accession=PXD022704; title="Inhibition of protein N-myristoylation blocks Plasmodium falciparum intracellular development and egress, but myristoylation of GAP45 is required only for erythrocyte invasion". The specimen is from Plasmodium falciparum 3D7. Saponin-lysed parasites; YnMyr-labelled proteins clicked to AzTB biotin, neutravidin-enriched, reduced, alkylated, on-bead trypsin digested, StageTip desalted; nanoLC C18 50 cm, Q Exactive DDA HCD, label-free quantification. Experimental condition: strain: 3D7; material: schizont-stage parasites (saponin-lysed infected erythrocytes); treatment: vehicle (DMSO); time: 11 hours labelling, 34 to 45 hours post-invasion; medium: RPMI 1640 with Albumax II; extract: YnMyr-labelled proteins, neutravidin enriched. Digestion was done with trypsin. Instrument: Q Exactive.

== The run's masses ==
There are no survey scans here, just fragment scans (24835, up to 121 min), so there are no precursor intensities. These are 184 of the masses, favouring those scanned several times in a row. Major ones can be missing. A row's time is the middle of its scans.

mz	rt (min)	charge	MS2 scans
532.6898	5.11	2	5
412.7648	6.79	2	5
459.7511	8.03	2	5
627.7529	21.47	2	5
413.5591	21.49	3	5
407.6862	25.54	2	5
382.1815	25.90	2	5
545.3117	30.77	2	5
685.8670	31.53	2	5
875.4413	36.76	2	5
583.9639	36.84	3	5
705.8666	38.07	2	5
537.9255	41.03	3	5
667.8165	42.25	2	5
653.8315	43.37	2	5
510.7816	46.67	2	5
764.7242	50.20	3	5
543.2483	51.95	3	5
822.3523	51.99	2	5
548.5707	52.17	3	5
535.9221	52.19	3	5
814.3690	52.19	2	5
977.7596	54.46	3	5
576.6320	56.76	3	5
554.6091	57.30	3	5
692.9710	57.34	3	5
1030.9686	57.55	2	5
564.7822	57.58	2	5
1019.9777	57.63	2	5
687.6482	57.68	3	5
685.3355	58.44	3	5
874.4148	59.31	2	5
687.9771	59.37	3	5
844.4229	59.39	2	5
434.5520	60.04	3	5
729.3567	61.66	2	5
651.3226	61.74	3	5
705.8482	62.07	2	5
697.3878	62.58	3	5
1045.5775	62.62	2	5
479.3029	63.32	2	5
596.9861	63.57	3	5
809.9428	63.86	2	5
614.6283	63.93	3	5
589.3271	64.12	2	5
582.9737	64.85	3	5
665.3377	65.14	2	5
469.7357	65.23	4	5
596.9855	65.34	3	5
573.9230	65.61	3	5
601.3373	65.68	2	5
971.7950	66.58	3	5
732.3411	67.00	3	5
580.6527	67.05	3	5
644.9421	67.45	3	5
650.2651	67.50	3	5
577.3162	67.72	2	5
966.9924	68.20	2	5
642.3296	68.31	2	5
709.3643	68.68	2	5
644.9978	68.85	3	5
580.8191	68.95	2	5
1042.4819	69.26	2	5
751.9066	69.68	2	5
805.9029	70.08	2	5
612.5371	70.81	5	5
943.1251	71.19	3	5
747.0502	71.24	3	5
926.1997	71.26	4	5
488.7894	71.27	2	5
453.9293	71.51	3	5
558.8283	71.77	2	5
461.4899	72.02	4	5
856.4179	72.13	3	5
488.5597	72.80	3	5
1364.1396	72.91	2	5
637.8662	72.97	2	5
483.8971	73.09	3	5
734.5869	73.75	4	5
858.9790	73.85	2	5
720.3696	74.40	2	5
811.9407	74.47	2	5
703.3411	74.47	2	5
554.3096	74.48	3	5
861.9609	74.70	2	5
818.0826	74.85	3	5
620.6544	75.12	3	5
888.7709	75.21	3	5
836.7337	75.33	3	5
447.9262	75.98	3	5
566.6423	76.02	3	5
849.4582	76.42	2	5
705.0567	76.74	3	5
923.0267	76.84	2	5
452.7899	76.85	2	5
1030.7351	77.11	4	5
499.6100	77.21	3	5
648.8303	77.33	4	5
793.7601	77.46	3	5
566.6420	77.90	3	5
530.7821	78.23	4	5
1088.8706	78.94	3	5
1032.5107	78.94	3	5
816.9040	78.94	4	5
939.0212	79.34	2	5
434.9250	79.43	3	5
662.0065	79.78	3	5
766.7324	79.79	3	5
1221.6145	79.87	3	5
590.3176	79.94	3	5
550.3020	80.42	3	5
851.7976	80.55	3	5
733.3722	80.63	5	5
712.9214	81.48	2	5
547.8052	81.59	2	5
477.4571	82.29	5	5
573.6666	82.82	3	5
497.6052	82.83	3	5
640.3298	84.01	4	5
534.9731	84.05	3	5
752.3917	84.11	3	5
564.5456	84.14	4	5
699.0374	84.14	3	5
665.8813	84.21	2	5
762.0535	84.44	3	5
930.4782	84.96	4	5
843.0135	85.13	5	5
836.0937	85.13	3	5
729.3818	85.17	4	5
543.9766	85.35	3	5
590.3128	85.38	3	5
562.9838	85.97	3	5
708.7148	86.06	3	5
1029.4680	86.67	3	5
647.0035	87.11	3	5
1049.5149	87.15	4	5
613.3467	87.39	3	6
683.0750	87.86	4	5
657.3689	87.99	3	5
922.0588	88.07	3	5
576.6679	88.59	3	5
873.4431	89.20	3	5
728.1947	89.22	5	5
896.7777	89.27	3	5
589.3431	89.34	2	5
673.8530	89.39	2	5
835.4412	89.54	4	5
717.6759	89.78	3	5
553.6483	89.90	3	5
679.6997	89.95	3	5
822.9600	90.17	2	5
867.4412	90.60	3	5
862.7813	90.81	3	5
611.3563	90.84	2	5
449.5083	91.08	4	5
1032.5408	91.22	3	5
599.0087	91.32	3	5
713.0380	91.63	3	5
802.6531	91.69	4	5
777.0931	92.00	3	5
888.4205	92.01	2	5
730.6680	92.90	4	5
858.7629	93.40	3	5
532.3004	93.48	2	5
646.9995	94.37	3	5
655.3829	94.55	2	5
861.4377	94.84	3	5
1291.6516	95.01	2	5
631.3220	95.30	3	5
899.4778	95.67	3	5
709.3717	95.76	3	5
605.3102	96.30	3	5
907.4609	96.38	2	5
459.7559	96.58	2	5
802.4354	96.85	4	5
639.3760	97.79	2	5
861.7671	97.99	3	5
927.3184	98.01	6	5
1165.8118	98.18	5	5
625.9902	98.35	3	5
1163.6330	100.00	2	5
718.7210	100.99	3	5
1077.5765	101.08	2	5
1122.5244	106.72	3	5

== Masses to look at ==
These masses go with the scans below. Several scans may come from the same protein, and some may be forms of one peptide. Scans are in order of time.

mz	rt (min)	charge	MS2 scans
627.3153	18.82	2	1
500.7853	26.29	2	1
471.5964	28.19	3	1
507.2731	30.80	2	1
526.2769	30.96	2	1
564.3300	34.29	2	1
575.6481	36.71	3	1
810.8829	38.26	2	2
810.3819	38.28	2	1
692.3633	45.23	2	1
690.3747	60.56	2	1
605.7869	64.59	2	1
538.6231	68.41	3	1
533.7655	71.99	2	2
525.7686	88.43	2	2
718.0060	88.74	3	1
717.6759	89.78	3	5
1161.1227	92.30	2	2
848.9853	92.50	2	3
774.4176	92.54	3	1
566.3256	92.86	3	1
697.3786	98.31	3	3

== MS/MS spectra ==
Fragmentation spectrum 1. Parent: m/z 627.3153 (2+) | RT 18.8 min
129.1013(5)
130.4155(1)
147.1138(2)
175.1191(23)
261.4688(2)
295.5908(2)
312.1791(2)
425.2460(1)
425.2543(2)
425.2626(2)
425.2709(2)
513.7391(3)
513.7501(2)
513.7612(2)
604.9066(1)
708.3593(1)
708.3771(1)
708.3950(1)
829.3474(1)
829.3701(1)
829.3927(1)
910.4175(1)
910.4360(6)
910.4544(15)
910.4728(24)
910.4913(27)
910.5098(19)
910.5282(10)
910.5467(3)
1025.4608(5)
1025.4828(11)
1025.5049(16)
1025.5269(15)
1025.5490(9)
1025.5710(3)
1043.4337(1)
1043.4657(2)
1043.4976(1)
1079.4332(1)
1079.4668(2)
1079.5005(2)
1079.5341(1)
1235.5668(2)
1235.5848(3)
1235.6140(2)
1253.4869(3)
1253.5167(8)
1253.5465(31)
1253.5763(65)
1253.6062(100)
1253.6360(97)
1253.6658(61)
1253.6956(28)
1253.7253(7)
Proposed peptides: {"IDDAREELHR": "90%"}
Source protein: ADP-ribosylation factor 1 (ARF1, Q7KQL3)
Fragment assignments: {"y1": 175.1191, "y2": 312.1791, "y3": 425.2626, "y7": 910.4913, "y8": 1025.5049, "b7": 829.3701, "b9": 1079.5005}

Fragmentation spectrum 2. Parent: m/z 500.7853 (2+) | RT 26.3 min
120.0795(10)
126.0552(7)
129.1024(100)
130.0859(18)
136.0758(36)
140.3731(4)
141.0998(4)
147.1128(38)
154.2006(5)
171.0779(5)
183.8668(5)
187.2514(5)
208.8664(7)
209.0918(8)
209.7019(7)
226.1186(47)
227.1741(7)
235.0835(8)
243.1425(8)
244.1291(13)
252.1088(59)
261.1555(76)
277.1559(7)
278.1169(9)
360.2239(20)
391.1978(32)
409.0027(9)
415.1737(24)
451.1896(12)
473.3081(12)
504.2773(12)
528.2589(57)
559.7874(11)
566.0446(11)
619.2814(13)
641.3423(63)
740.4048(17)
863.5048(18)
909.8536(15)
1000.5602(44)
Proposed peptides: {"HNYLIVNK": "90%"}
Source protein: MSP7-like protein (PF3D7_1334800, Q8IDY0)
Fragment assignments: {"y1": 147.1128, "y2": 261.1555, "y3": 360.2239, "y4": 473.3081, "y7": 863.5048, "b2": 252.1088, "b3": 415.1737, "b4": 528.2589, "b5": 641.3423, "b6": 740.4048, "y1-H2O": 129.1024, "y1-NH3": 130.0859, "y2-NH3": 244.1291, "b2-NH3": 235.0835, "p": 1000.5602, "LI internal": 227.1741, "YL internal": 277.1559, "NYL internal": 391.1978, "Y immonium": 136.0758}

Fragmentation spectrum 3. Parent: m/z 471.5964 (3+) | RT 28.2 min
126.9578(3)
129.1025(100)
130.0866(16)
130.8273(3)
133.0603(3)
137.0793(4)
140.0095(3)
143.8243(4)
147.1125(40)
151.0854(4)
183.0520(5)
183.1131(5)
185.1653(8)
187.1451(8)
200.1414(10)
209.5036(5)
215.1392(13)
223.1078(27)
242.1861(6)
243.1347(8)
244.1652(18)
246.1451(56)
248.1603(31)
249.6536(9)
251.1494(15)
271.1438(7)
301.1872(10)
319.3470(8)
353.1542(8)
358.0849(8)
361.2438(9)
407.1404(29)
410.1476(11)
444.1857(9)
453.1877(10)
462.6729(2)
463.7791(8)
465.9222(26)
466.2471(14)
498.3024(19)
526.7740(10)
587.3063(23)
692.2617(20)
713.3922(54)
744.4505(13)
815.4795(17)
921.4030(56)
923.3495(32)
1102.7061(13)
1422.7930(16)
Proposed peptides: {"KLEDTLSQHITK": "99%"}
Source protein: Zinc transporter ZIP1 (ZIP1, C6KST8)
Fragment assignments: {"y1": 147.1125, "y2": 248.1603, "y3": 361.2438, "y4": 498.3024, "y4++": 249.6536, "y6": 713.3922, "b2": 242.1861, "b5": 587.3063, "b9++": 526.7740, "y1-H2O": 129.1025, "y1-NH3": 130.0866, "p-NH3+++": 465.9222, "SQH internal": 353.1542}

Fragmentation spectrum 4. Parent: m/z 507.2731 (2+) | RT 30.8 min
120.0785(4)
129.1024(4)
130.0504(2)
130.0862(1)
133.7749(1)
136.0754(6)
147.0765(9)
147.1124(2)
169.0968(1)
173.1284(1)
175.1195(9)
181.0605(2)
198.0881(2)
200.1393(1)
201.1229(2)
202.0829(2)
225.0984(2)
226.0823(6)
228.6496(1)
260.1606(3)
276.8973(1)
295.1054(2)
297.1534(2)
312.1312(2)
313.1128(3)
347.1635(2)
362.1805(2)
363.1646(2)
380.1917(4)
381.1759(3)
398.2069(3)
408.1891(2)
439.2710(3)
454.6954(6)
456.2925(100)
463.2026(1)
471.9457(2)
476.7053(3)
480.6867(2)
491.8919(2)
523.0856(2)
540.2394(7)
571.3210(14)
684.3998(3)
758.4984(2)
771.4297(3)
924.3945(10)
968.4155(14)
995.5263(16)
Proposed peptides: {"QNSIDPALR": "99%"}
Source protein: Cell division cycle protein 48 homologue, putative (PF3D7_0619400, C6KT34)
Fragment assignments: {"y1": 175.1195, "y4": 456.2925, "y4++": 228.6496, "y5": 571.3210, "y6": 684.3998, "y7": 771.4297, "y4-NH3": 439.2710, "b2-H2O": 225.0984, "b2-NH3": 226.0823, "b3-H2O": 312.1312, "b3-NH3": 313.1128, "b5-H2O": 540.2394, "PA internal": 169.0968, "SI-CO internal": 173.1284, "SI internal": 201.1229, "NS internal": 202.0829}

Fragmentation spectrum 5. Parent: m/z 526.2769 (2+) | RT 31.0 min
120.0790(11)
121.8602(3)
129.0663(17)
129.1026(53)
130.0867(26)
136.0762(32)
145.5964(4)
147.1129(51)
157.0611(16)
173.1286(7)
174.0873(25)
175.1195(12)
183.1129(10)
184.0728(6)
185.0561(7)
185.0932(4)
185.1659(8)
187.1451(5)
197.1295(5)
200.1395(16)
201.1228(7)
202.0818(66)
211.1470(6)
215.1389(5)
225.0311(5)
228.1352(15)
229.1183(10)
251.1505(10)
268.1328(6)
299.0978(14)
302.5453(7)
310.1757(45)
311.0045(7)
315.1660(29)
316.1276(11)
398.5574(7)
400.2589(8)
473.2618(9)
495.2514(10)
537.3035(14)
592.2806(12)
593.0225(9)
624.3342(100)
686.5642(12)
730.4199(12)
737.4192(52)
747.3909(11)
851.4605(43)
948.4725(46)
Proposed peptides: not identified

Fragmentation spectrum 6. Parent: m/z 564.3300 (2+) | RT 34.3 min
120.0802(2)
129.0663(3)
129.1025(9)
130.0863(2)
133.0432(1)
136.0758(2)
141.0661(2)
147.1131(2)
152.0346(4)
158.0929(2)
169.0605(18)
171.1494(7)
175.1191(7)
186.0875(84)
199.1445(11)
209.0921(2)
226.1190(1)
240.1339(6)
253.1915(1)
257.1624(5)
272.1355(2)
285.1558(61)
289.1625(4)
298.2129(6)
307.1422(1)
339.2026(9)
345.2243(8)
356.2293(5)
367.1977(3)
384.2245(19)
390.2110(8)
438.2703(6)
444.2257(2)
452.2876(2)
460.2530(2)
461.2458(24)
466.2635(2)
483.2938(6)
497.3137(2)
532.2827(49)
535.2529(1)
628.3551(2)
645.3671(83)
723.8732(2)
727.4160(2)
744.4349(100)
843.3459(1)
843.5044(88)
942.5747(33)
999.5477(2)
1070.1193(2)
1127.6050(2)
Proposed peptides: {"GQVVVIAATNR": "99%"}
Source protein: Cell division cycle protein 48 homologue, putative (PF3D7_0619400, C6KT34)
Fragment assignments: {"y1": 175.1191, "y2": 289.1625, "y3": 390.2110, "y4": 461.2458, "y5": 532.2827, "y6": 645.3671, "y7": 744.4349, "y8": 843.5044, "y9": 942.5747, "b2": 186.0875, "b3": 285.1558, "b4": 384.2245, "b5": 483.2938, "y2-NH3": 272.1355, "y4-NH3": 444.2257, "y7-NH3": 727.4160, "b2-NH3": 169.0605, "b4-NH3": 367.1977, "b5-NH3": 466.2635, "a2": 158.0929, "a3": 257.1624, "a4": 356.2293, "VV-CO internal": 171.1494, "VV internal": 199.1445, "VVV internal": 298.2129}

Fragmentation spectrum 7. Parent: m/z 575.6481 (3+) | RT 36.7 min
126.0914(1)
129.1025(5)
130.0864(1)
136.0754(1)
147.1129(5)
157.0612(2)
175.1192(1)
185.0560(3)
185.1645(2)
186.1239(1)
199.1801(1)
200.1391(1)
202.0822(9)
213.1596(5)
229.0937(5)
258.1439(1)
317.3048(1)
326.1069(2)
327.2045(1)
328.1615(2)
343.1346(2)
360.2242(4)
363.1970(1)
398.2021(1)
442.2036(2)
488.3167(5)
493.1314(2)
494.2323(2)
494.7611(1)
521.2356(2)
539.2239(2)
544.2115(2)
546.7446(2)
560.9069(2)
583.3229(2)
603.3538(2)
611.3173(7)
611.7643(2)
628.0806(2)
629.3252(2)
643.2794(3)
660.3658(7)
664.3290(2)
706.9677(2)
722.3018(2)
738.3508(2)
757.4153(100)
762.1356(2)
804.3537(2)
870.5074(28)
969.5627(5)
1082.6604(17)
Proposed peptides: {"SNNNNVLVLPGDKNVK": "99%"}
Source protein: Sodium-dependent phosphate transporter (PiT, Q7YUD6)
Fragment assignments: {"y1": 147.1129, "y3": 360.2242, "y4": 488.3167, "y5": 603.3538, "y6": 660.3658, "y7": 757.4153, "y8": 870.5074, "y9": 969.5627, "y10": 1082.6604, "b2": 202.0822, "b5": 544.2115, "b6": 643.2794, "y1-H2O": 129.1025, "y1-NH3": 130.0864, "b2-NH3": 185.0560, "b7-H2O": 738.3508, "VL-CO internal": 185.1645, "VL internal": 213.1596, "NN internal": 229.0937, "NVL internal": 327.2045, "NNV internal": 328.1615, "NNN internal": 343.1346, "PGDK internal": 398.2021, "NNNV internal": 442.2036, "PGDKNV internal": 611.3173}

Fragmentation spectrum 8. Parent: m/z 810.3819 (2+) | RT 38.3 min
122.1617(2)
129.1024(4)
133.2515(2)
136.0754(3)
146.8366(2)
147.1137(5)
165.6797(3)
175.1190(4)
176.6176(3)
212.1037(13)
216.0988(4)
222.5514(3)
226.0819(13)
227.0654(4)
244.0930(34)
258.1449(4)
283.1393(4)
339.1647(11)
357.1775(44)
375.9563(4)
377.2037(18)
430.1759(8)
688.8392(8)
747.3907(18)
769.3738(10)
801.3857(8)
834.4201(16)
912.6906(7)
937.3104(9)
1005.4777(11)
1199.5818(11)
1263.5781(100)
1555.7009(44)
Proposed peptides: {"QDLPNAM(+15.99)SAAEVTEK": "90%"}
Source protein: ADP-ribosylation factor 1 (ARF1, Q7KQL3)
Fragment assignments: {"y1": 147.1137, "y3": 377.2037, "y7": 747.3907, "y8": 834.4201, "y12": 1263.5781, "y13++": 688.8392, "b2": 244.0930, "b3": 357.1775, "y1-H2O": 129.1024, "y2-H2O": 258.1449, "b2-H2O": 226.0819, "b2-NH3": 227.0654, "b3-H2O": 339.1647, "a2": 216.0988, "p-H2O++": 801.3857, "PN internal": 212.1037, "PNA internal": 283.1393, "PNAM(+15.99) internal": 430.1759}

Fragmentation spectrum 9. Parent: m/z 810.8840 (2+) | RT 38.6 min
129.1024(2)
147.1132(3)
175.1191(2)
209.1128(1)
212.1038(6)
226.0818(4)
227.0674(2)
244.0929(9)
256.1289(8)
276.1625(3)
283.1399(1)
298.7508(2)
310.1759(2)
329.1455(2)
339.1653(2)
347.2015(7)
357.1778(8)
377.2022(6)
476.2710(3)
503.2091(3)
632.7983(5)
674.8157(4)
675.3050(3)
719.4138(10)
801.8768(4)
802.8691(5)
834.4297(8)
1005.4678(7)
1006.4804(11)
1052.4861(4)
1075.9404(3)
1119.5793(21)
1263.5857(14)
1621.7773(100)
Proposed peptides: {"QDLPNAM(+15.99)SAAEVTEK as its M+1 isotope": "99%"}
Source protein: ADP-ribosylation factor 1 (ARF1, Q7KQL3)
Fragment assignments: {"y1": 147.1132, "y3": 377.2022, "y4": 476.2710, "y8": 834.4297, "y10": 1052.4861, "y12": 1263.5857, "b2": 244.0929, "b3": 357.1778, "y1-H2O": 129.1024, "b2-H2O": 226.0818, "b2-NH3": 227.0674, "b3-H2O": 339.1653, "p-NH3++": 801.8768, "PNA internal": 283.1399}

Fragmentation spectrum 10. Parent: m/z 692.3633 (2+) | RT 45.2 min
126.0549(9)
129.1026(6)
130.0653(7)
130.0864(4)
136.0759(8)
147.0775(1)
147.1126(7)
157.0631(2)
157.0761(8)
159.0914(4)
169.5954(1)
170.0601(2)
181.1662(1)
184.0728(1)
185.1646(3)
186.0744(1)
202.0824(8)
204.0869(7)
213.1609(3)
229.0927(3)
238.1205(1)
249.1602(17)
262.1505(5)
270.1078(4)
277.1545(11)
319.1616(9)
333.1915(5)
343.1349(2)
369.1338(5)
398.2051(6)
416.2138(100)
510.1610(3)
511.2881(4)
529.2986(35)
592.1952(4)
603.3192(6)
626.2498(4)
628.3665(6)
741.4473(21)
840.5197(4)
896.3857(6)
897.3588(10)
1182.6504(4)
Relative to scan 7, this peptide measures about 341.21 Da lighter. Shared peaks include scan 7's b2 and y1. Shifted by that mass: that scan's y6 to 319.1616 (y3 here), y7 to 416.2138 (y4 here), y8 to 529.2986 (y5 here), y9 to 628.3665 (y6 here), y10 to 741.4473 (y7 here).
Proposed peptides: {"SNNNNVLVLPGDK": "99%"}
Source protein: Sodium-dependent phosphate transporter (PiT, Q7YUD6)
Fragment assignments: {"y1": 147.1126, "y3": 319.1616, "y4": 416.2138, "y5": 529.2986, "y6": 628.3665, "y7": 741.4473, "y8": 840.5197, "y11": 1182.6504, "b2": 202.0824, "y1-H2O": 129.1026, "y1-NH3": 130.0864, "y4-H2O": 398.2051, "y5-H2O": 511.2881, "b2-H2O": 184.0728, "b6-NH3": 626.2498, "VL-CO internal": 185.1646, "VL internal": 213.1609, "NN internal": 229.0927, "PGD internal": 270.1078, "NNN internal": 343.1349}

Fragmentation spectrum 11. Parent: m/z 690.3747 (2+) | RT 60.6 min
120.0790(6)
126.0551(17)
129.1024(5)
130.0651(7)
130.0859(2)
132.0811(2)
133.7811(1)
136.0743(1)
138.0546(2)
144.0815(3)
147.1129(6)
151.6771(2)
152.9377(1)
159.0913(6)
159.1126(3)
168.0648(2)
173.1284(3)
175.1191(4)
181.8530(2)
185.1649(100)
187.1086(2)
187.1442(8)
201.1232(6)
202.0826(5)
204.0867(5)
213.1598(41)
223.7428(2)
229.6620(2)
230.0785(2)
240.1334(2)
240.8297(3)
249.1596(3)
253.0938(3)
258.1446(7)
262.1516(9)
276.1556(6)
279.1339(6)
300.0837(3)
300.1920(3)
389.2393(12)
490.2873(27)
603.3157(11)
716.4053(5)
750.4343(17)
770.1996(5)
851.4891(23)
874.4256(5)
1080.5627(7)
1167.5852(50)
Proposed peptides: {"VLSNDTFLTLEK": "99%"}
Source protein: Eukaryotic translation initiation factor 3 subunit F, putative (PF3D7_0918300, Q8I2X0)
Fragment assignments: {"y1": 147.1129, "y2": 276.1556, "y3": 389.2393, "y4": 490.2873, "y6": 750.4343, "y7": 851.4891, "y9": 1080.5627, "y10": 1167.5852, "b2": 213.1598, "b3": 300.1920, "y1-H2O": 129.1024, "y1-NH3": 130.0859, "y2-H2O": 258.1446, "a2": 185.1649, "LS-CO internal": 173.1284, "LS internal": 201.1232, "SN internal": 202.0826, "ND internal": 230.0785, "F immonium": 120.0790}

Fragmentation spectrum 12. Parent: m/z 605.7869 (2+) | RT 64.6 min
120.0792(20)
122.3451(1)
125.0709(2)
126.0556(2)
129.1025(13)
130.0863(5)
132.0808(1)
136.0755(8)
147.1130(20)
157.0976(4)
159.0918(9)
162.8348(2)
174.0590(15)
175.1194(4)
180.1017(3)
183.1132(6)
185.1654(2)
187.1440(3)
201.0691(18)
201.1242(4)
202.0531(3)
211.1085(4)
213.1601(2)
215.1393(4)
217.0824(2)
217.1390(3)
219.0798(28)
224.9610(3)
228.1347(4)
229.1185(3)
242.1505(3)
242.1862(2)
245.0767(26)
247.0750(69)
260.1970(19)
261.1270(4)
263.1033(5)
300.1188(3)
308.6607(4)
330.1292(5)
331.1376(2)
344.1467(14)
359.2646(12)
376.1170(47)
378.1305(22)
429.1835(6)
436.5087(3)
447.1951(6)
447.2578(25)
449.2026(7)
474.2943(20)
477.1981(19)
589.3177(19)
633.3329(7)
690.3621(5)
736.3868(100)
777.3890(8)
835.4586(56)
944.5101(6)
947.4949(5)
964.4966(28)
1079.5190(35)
Proposed peptides: {"MDEVFDDVLK": "99%"}
Source protein: MSP7-like protein (PF3D7_1334800, Q8IDY0)
Fragment assignments: {"y1": 147.1130, "y2": 260.1970, "y3": 359.2646, "y4": 474.2943, "y5": 589.3177, "y6": 736.3868, "y7": 835.4586, "y8": 964.4966, "y9": 1079.5190, "b2": 247.0750, "b3": 376.1170, "y1-H2O": 129.1025, "y1-NH3": 130.0863, "y2-H2O": 242.1862, "a2": 219.0798, "VL-CO internal": 185.1654, "EV-CO internal": 201.1242, "EV-H2O internal": 211.1085, "VL internal": 213.1601, "DE-CO internal": 217.0824, "EV internal": 229.1185, "DE internal": 245.0767, "FD internal": 263.1033, "DDV internal": 330.1292, "DEV internal": 344.1467, "FDD internal": 378.1305, "VFDD internal": 477.1981, "F immonium": 120.0792}

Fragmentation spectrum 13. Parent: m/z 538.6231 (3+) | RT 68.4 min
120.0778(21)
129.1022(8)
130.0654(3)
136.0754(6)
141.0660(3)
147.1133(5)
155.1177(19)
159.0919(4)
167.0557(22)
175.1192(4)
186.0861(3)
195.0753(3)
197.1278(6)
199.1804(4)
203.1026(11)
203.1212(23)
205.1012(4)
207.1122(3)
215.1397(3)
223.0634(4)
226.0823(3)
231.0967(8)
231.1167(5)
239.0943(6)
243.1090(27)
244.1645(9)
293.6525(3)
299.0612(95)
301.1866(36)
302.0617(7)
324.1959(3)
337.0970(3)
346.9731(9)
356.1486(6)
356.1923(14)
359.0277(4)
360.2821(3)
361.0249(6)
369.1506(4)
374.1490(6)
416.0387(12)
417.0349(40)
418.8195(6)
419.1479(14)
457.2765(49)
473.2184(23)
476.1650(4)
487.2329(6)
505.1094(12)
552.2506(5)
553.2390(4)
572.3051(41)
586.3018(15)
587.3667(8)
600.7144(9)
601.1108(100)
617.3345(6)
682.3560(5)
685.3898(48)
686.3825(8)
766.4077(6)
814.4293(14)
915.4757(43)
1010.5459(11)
Proposed peptides: {"VMNQLLTEIDGVGPK": "99%"}
Source protein: Cell division cycle protein 48 homologue, putative (PF3D7_0619400, C6KT34)
Fragment assignments: {"y1": 147.1133, "y2": 244.1645, "y3": 301.1866, "y5": 457.2765, "y6": 572.3051, "y7": 685.3898, "y8": 814.4293, "y9": 915.4757, "b2": 231.1167, "b4": 473.2184, "b5": 586.3018, "y1-H2O": 129.1022, "y10-H2O": 1010.5459, "b6-NH3": 682.3560, "a2": 203.1212, "NQL internal": 356.1923, "MNQ internal": 374.1490, "MNQL internal": 487.2329}

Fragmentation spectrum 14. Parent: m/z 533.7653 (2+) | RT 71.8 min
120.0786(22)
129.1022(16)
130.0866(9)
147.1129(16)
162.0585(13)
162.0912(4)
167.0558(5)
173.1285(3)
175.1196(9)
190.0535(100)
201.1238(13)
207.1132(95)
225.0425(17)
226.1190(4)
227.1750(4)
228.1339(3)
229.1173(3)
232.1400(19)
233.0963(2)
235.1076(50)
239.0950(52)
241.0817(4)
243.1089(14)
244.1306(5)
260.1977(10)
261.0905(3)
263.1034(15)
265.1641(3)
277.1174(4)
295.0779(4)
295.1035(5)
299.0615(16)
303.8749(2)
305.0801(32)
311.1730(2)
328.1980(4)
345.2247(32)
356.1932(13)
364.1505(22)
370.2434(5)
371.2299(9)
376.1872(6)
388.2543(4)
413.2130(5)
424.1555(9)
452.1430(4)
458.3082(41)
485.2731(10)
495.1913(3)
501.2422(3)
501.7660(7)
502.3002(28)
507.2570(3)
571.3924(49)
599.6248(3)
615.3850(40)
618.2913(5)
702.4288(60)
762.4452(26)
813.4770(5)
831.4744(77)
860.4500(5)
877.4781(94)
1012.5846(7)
Proposed peptides: {"(+42.01)-M(+15.99)DFLNQIK": "99%"}
Source protein: Bax inhibitor 1, putative (PF3D7_1459800, Q8IKN3)
Fragment assignments: {"y1": 147.1129, "y2": 260.1977, "y3": 388.2543, "y4": 502.3002, "y5": 615.3850, "y6": 762.4452, "y7": 877.4781, "b1": 190.0535, "b2": 305.0801, "b3": 452.1430, "y1-H2O": 129.1022, "y1-NH3": 130.0866, "y3-H2O": 370.2434, "y3-NH3": 371.2299, "y4-NH3": 485.2731, "y7-NH3": 860.4500, "b2-CH4SO": 241.0817, "a1": 162.0585, "a3": 424.1555, "p-CH4SO++": 501.7660, "LNQ internal": 356.1932, "DFL internal": 376.1872, "F immonium": 120.0786}
Apparently also in the isolation window: SFEMLILGR, charge 2, m/z 533.29; its peaks: y1 175.1196, y2 232.1400, b2 235.1076, y3 345.2247, b3 364.1505, y4 458.3082, b4 495.1913, y5 571.3924, y6 702.4288, y7 831.4744

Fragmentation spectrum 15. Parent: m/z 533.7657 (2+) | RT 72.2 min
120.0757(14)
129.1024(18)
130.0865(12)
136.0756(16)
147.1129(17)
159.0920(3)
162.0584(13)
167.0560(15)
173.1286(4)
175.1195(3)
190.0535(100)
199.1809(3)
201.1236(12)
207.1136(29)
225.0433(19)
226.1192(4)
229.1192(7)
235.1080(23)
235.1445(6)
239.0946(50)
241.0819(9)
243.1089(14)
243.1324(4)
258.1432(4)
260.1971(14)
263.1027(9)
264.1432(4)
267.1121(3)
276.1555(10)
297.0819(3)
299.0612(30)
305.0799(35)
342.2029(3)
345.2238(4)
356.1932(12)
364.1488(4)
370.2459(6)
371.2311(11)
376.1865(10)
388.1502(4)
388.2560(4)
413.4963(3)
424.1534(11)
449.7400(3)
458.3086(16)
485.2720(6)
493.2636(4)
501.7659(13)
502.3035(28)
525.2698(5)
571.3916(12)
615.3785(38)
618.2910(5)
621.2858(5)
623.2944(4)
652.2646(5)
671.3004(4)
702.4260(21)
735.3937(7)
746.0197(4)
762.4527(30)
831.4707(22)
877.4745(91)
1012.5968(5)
Same precursor as scan 14 and at about the same time. Shared peaks include that scan's b2, y1, y2, y3, y4, y5, y6 and y7.
Proposed peptides: {"(+42.01)-M(+15.99)DFLNQIK": "99%"}
Source protein: Bax inhibitor 1, putative (PF3D7_1459800, Q8IKN3)
Fragment assignments: {"y1": 147.1129, "y2": 260.1971, "y3": 388.2560, "y4": 502.3035, "y5": 615.3785, "y6": 762.4527, "y7": 877.4745, "b1": 190.0535, "b2": 305.0799, "y1-H2O": 129.1024, "y1-NH3": 130.0865, "y3-H2O": 370.2459, "y3-NH3": 371.2311, "y4-NH3": 485.2720, "b2-CH4SO": 241.0819, "b3-CH4SO": 388.1502, "a1": 162.0584, "a3": 424.1534, "p-CH4SO++": 501.7659, "NQ internal": 243.1089, "DF internal": 263.1027, "LNQ internal": 356.1932, "DFL internal": 376.1865}
Apparently also in the isolation window: SFEMLILGR, charge 2, m/z 533.29; its peaks: y1 175.1195, b2 235.1080, y3 345.2238, b3 364.1488, y4 458.3086, y5 571.3916, y7 831.4707

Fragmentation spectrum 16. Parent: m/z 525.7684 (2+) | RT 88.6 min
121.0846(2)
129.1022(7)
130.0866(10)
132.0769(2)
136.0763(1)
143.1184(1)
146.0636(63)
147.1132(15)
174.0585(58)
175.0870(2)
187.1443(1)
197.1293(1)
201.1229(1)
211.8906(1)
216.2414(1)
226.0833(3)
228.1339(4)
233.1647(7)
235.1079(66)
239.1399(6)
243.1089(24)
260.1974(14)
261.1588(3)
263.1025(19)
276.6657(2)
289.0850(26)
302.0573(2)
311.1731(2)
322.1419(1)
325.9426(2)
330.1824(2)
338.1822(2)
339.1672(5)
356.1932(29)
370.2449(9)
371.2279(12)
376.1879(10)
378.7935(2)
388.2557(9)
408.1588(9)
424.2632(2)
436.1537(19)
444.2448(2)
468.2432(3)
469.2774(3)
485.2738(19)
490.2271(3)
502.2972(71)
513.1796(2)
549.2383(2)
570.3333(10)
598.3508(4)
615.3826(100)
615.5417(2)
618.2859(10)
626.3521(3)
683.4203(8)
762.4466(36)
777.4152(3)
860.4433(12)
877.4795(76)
Compared with scan 14, this peptide measures about 15.99 Da lighter. The peaks in common include that scan's y1, y2, y3, y4, y5, y6 and y7. Moved by the same mass: that scan's b1 to 174.0585, b2 to 289.0850, b3 to 436.1537.
Proposed peptides: {"(+42.01)-MDFLNQIK": "99%"}
Source protein: Bax inhibitor 1, putative (PF3D7_1459800, Q8IKN3)
Fragment assignments: {"y1": 147.1132, "y2": 260.1974, "y3": 388.2557, "y4": 502.2972, "y5": 615.3826, "y6": 762.4466, "y7": 877.4795, "b1": 174.0585, "b2": 289.0850, "b3": 436.1537, "b4": 549.2383, "y1-H2O": 129.1022, "y1-NH3": 130.0866, "y3-H2O": 370.2449, "y3-NH3": 371.2279, "y4-NH3": 485.2738, "y5-NH3": 598.3508, "a1": 146.0636, "a3": 408.1588, "LN internal": 228.1339, "FL-CO internal": 233.1647, "DF-CO internal": 235.1079, "NQ internal": 243.1089, "FL internal": 261.1588, "DF internal": 263.1025, "LNQ internal": 356.1932, "DFL internal": 376.1879, "LNQI internal": 469.2774, "DFLN internal": 490.2271}

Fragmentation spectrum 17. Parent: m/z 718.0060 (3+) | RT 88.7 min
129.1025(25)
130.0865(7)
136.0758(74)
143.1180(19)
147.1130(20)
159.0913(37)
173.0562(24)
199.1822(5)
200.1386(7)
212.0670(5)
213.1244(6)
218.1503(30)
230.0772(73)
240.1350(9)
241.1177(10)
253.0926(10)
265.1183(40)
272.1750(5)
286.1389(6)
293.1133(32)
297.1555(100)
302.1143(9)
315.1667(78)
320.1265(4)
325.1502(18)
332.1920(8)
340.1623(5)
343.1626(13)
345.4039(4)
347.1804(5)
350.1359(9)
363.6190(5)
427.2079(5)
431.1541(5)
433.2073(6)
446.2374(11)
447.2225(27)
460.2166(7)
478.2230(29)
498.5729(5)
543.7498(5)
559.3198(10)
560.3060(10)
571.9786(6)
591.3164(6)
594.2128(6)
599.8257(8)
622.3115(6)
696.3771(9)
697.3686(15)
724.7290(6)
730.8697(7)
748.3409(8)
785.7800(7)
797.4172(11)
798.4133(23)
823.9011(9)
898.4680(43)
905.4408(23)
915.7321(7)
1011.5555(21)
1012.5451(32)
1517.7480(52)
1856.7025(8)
Proposed peptides: {"GDGLYEGFDWLTTHLN(+0.98)NAK": "85%", "GDGLYEGFDWLTTHLNN(+0.98)AK": "10%"}
Source protein: ADP-ribosylation factor 1 (ARF1, Q7KQL3)
Fragment assignments (top candidate): {"y1": 147.1130, "y2": 218.1503, "y3": 332.1920, "y4": 447.2225, "y5": 560.3060, "y6": 697.3686, "y7": 798.4133, "y9": 1012.5451, "y10++": 599.8257, "y12++": 730.8697, "y13": 1517.7480, "y14++": 823.9011, "y15++": 905.4408, "b2": 173.0562, "b3": 230.0772, "b4": 343.1626, "y1-H2O": 129.1025, "y1-NH3": 130.0865, "y2-H2O": 200.1386, "y3-NH3": 315.1667, "b3-H2O": 212.0670, "b4-H2O": 325.1502, "YE-CO internal": 265.1183, "DGL internal": 286.1389, "YE internal": 293.1133, "DW internal": 302.1143, "GFD internal": 320.1265, "TTH internal": 340.1623, "YEG internal": 350.1359, "Y immonium": 136.0758, "W immonium": 159.0913}

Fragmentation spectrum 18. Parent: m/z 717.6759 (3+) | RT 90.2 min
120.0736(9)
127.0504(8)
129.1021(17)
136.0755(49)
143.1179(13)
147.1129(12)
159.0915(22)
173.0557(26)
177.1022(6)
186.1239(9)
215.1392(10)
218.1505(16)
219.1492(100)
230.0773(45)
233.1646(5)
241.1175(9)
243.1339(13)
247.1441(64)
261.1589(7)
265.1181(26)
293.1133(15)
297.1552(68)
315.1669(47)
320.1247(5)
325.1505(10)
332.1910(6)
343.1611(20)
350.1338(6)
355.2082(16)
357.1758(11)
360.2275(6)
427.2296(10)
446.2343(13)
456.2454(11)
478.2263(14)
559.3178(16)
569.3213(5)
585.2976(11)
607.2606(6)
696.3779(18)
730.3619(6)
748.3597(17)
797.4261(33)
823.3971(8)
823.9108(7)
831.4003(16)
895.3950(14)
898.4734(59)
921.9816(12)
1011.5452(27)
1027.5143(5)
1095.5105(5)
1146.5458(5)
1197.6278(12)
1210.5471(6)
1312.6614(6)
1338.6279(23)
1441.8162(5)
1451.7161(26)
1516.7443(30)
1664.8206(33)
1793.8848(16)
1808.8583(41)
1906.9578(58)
Against scan 17, this peptide measures about 0.99 Da lighter. Recurring here: scan 17's b2, b3, b4, y1, y2 and y3. Moved by the same mass: scan 17's y4 to 446.2343, y5 to 559.3178, y6 to 696.3779, y7 to 797.4261, y9 to 1011.5452.
Proposed peptides: {"GDGLYEGFDWLTTHLNNAK": "99%"}
Source protein: ADP-ribosylation factor 1 (ARF1, Q7KQL3)
Fragment assignments: {"y1": 147.1129, "y2": 218.1505, "y3": 332.1910, "y4": 446.2343, "y5": 559.3178, "y6": 696.3779, "y7": 797.4261, "y8": 898.4734, "y9": 1011.5452, "y10": 1197.6278, "y11": 1312.6614, "y12++": 730.3619, "y13": 1516.7443, "y14++": 823.3971, "y15": 1808.8583, "b2": 173.0557, "b3": 230.0773, "b4": 343.1611, "y1-H2O": 129.1021, "y3-NH3": 315.1669, "b4-H2O": 325.1505, "LT internal": 215.1392, "YE-CO internal": 265.1181, "YE internal": 293.1133, "GFD internal": 320.1247, "YEG internal": 350.1338, "Y immonium": 136.0755, "W immonium": 159.0915}
Apparently also in the isolation window: VFLENVIKDSIM(+15.99)YTEHAK, charge 3, m/z 718.37; its peaks: b2 247.1441, y3 355.2082, b3 360.2275, y5 585.2976, y6 748.3597, y7 895.3950, y9 1095.5105, y11 1338.6279, y12 1451.7161, y14 1664.8206, y16 1906.9578

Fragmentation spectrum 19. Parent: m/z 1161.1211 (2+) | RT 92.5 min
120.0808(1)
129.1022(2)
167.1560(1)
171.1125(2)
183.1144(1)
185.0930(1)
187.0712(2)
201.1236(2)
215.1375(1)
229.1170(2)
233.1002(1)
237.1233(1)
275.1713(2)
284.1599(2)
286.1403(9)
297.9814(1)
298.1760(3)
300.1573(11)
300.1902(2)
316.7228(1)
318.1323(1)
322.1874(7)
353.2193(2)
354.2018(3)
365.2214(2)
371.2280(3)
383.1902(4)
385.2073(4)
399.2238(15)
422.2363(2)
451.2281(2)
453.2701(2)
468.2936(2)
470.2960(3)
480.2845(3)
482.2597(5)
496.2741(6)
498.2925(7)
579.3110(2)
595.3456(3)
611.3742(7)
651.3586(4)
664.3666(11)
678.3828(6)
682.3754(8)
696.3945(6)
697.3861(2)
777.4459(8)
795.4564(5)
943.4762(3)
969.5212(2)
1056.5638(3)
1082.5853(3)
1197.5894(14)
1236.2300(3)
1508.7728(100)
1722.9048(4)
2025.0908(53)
Proposed peptides: {"LGEVVTTIPTIGFNVETVEFR": "99%"}
Source protein: ADP-ribosylation factor 1 (ARF1, Q7KQL3)
Fragment assignments: {"y2": 322.1874, "y3": 451.2281, "y10": 1197.5894, "y13": 1508.7728, "y15": 1722.9048, "b2": 171.1125, "b3": 300.1573, "b4": 399.2238, "b5": 498.2925, "b5-H2O": 480.2845, "b7-H2O": 682.3754, "b8-H2O": 795.4564, "a4": 371.2280, "a5": 470.2960, "VT-H2O internal": 183.1144, "GE internal": 187.0712, "VT internal": 201.1236, "TI internal": 215.1375, "EV internal": 229.1170, "GEV internal": 286.1403, "VVT internal": 300.1902, "GEVV internal": 385.2073, "F immonium": 120.0808}

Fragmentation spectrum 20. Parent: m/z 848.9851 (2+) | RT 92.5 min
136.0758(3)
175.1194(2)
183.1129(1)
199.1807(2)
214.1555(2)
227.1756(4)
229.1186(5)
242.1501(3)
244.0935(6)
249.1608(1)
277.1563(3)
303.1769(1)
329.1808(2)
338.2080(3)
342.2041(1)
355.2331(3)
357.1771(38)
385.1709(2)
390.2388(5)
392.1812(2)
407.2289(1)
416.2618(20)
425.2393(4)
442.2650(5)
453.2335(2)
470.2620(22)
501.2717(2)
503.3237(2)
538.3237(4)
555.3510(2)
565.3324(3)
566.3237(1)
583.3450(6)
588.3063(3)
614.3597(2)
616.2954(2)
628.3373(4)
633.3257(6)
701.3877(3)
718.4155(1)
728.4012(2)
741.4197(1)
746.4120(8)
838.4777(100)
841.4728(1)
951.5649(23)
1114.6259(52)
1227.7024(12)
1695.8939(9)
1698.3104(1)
Proposed peptides: {"LDQLIYIPLPDLGAR": "99%"}
Source protein: Cell division cycle protein 48 homologue, putative (PF3D7_0619400, C6KT34)
Fragment assignments: {"y1": 175.1194, "y3": 303.1769, "y4": 416.2618, "y6": 628.3373, "y7": 741.4197, "y8": 838.4777, "y9": 951.5649, "y10": 1114.6259, "y11": 1227.7024, "y11++": 614.3597, "b2": 229.1186, "b3": 357.1771, "b4": 470.2620, "b5": 583.3450, "b6": 746.4120, "b4-NH3": 453.2335, "b5-H2O": 565.3324, "b5-NH3": 566.3237, "b6-H2O": 728.4012, "b7-H2O": 841.4728, "a3": 329.1808, "a4": 442.2650, "a5": 555.3510, "a6": 718.4155, "LI-CO internal": 199.1807, "QL-CO internal": 214.1555, "LI internal": 227.1756, "QL internal": 242.1501, "DQ internal": 244.0935, "IY-CO internal": 249.1608, "IY internal": 277.1563, "QLI internal": 355.2331, "LIY internal": 390.2388, "LIYI internal": 503.3237, "Y immonium": 136.0758}

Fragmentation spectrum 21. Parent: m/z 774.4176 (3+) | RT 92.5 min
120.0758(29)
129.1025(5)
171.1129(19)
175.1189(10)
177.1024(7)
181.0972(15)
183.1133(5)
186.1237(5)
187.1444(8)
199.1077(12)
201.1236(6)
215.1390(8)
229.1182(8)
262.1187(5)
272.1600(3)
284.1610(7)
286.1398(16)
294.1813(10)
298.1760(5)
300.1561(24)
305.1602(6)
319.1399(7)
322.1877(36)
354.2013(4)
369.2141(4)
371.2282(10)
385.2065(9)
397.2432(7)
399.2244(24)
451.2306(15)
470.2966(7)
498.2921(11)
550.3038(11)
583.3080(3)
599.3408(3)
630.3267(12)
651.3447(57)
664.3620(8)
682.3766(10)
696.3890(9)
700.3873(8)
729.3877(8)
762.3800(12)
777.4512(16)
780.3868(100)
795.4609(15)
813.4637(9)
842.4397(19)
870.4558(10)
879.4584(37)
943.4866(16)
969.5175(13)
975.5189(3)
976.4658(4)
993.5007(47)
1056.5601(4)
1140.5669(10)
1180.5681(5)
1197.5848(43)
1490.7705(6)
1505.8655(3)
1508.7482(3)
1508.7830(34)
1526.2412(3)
The same neutral mass as scan 19, at another charge and at about the same time. Recurring here: scan 19's b2, b3, b4, b5, y2, y3, y10 and y13.
Proposed peptides: {"LGEVVTTIPTIGFNVETVEFR": "99%"}
Source protein: ADP-ribosylation factor 1 (ARF1, Q7KQL3)
Fragment assignments: {"y1": 175.1189, "y2": 322.1877, "y3": 451.2306, "y4": 550.3038, "y5": 651.3447, "y6": 780.3868, "y7": 879.4584, "y8": 993.5007, "y9": 1140.5669, "y10": 1197.5848, "y13": 1508.7830, "b2": 171.1129, "b3": 300.1561, "b4": 399.2244, "b5": 498.2921, "b6": 599.3408, "b7": 700.3873, "y2-NH3": 305.1602, "y6-H2O": 762.3800, "y8-NH3": 976.4658, "y10-NH3": 1180.5681, "y13-H2O": 1490.7705, "b7-H2O": 682.3766, "b8-H2O": 795.4609, "a3": 272.1600, "a4": 371.2282, "a5": 470.2966, "PT-H2O internal": 181.0972, "VT-H2O internal": 183.1133, "TI-CO internal": 187.1444, "PT internal": 199.1077, "VT internal": 201.1236, "TI internal": 215.1390, "EV internal": 229.1182, "FN internal": 262.1187, "GEV internal": 286.1398, "GFN internal": 319.1399, "PTIG internal": 369.2141, "GEVV internal": 385.2065, "PTIGFN internal": 630.3267}

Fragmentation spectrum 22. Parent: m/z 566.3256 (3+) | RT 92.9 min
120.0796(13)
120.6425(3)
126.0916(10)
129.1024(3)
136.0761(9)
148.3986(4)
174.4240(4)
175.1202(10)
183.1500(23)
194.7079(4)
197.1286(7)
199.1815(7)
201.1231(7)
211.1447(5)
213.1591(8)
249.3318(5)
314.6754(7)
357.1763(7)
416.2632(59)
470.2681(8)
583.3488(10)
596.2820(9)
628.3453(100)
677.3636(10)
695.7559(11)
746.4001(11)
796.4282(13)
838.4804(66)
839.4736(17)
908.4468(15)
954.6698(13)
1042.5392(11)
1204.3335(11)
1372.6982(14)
The same neutral mass as scan 20, at another charge and at about the same time. Shared peaks include scan 20's b3, b4, b5, b6, y1, y4, y6 and y8.
Proposed peptides: {"LDQLIYIPLPDLGAR": "99%"}
Source protein: Cell division cycle protein 48 homologue, putative (PF3D7_0619400, C6KT34)
Fragment assignments: {"y1": 175.1202, "y4": 416.2632, "y6": 628.3453, "y6++": 314.6754, "y8": 838.4804, "b3": 357.1763, "b4": 470.2681, "b5": 583.3488, "b6": 746.4001, "a2": 201.1231, "IP-CO internal": 183.1500, "IP internal": 211.1447, "Y immonium": 136.0761}

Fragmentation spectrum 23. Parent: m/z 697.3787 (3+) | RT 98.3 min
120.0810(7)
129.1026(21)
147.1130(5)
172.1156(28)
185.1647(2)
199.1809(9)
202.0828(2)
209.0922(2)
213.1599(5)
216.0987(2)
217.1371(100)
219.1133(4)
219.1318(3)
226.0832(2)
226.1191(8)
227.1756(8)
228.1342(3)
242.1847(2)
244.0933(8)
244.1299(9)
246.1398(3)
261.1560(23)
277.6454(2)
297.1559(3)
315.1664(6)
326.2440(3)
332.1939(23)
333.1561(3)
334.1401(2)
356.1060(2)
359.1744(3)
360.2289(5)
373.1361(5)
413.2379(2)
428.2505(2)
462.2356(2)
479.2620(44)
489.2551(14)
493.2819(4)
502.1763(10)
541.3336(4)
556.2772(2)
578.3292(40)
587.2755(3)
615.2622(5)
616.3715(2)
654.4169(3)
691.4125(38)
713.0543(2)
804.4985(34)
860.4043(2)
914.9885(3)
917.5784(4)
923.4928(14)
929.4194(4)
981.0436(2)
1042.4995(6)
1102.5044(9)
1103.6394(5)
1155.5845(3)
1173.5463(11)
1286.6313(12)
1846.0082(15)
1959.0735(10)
Proposed peptides: {"MINEEELKDAIILVFANK": "99%"}
Source protein: ADP-ribosylation factor 1 (ARF1, Q7KQL3)
Fragment assignments: {"y1": 147.1130, "y2": 261.1560, "y3": 332.1939, "y4": 479.2620, "y5": 578.3292, "y6": 691.4125, "y7": 804.4985, "y8": 917.5784, "y10": 1103.6394, "y11++": 616.3715, "y16": 1846.0082, "y16++": 923.4928, "y17": 1959.0735, "b3": 359.1744, "b9": 1102.5044, "b10": 1173.5463, "b10++": 587.2755, "b11": 1286.6313, "y1-H2O": 129.1026, "y2-NH3": 244.1299, "y3-NH3": 315.1664, "y4-NH3": 462.2356, "y16-NH3++": 914.9885, "a2": 217.1371, "LV-CO internal": 185.1647, "II-CO internal": 199.1809, "LV internal": 213.1599, "NE-CO internal": 216.0987, "FA internal": 219.1133, "NE-H2O internal": 226.0832, "II internal": 227.1756, "IN internal": 228.1342, "LK internal": 242.1847, "NE internal": 244.0933, "ILV internal": 326.2440, "FAN internal": 333.1561, "LVF internal": 360.2289, "NEE internal": 373.1361, "DAII internal": 413.2379, "LKDA internal": 428.2505, "NEEE internal": 502.1763, "F immonium": 120.0810}

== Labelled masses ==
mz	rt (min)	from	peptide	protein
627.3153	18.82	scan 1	IDDAREELHR	ARF1
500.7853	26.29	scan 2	HNYLIVNK	MSP7-like protein (Q8IDY0)
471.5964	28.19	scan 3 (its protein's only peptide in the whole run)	KLEDTLSQHITK	ZIP1 (rests on one peptide)
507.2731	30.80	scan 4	QNSIDPALR	Cell division cycle protein 48 homologue, putative (C6KT34)
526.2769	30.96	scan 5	not assigned	-
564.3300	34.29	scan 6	GQVVVIAATNR	Cell division cycle protein 48 homologue, putative (C6KT34)
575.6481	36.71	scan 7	SNNNNVLVLPGDKNVK	PiT
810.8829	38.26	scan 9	QDLPNAM(+15.99)SAAEVTEK as its M+1 isotope	ARF1
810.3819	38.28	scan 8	QDLPNAM(+15.99)SAAEVTEK	ARF1
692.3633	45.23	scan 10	SNNNNVLVLPGDK	PiT
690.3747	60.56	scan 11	VLSNDTFLTLEK	Eukaryotic translation initiation factor 3 subunit F, putative (Q8I2X0)
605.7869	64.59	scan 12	MDEVFDDVLK	MSP7-like protein (Q8IDY0)
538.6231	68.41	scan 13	VMNQLLTEIDGVGPK	Cell division cycle protein 48 homologue, putative (C6KT34)
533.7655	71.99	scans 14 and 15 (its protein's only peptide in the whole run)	(+42.01)-M(+15.99)DFLNQIK	Bax inhibitor 1, putative (Q8IKN3) (rests on one peptide)
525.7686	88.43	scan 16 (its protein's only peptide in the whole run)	(+42.01)-MDFLNQIK	Bax inhibitor 1, putative (Q8IKN3) (rests on one peptide)
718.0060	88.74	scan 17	GDGLYEGFDWLTTHLN(+0.98)NAK (site uncertain)	ARF1
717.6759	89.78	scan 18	GDGLYEGFDWLTTHLNNAK	ARF1
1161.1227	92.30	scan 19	LGEVVTTIPTIGFNVETVEFR	ARF1
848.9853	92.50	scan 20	LDQLIYIPLPDLGAR	Cell division cycle protein 48 homologue, putative (C6KT34)
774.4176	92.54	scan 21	LGEVVTTIPTIGFNVETVEFR	ARF1
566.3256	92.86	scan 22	LDQLIYIPLPDLGAR	Cell division cycle protein 48 homologue, putative (C6KT34)
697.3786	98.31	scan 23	MINEEELKDAIILVFANK	ARF1

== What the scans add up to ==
- Scans 1, 8, 9, 17, 18, 19, 21 and 23: 5 peptides of ADP-ribosylation factor 1 (ARF1, Q7KQL3). These scans cover residues 39-59, 100-142 and 163-181 of its 181 residues.
- Scans 2 and 12: 2 peptides of MSP7-like protein (PF3D7_1334800, Q8IDY0). These scans cover residues 155-164 and 253-260 of its 281 residues.
- Scans 4, 6, 13, 20 and 22: 4 peptides of Cell division cycle protein 48 homologue, putative (PF3D7_0619400, C6KT34). These scans cover residues 342-361, 603-617 and 642-656 of its 828 residues.
- Scans 7 and 10: 2 peptides of Sodium-dependent phosphate transporter (PiT, Q7YUD6). These scans cover residues 330-345 of its 669 residues.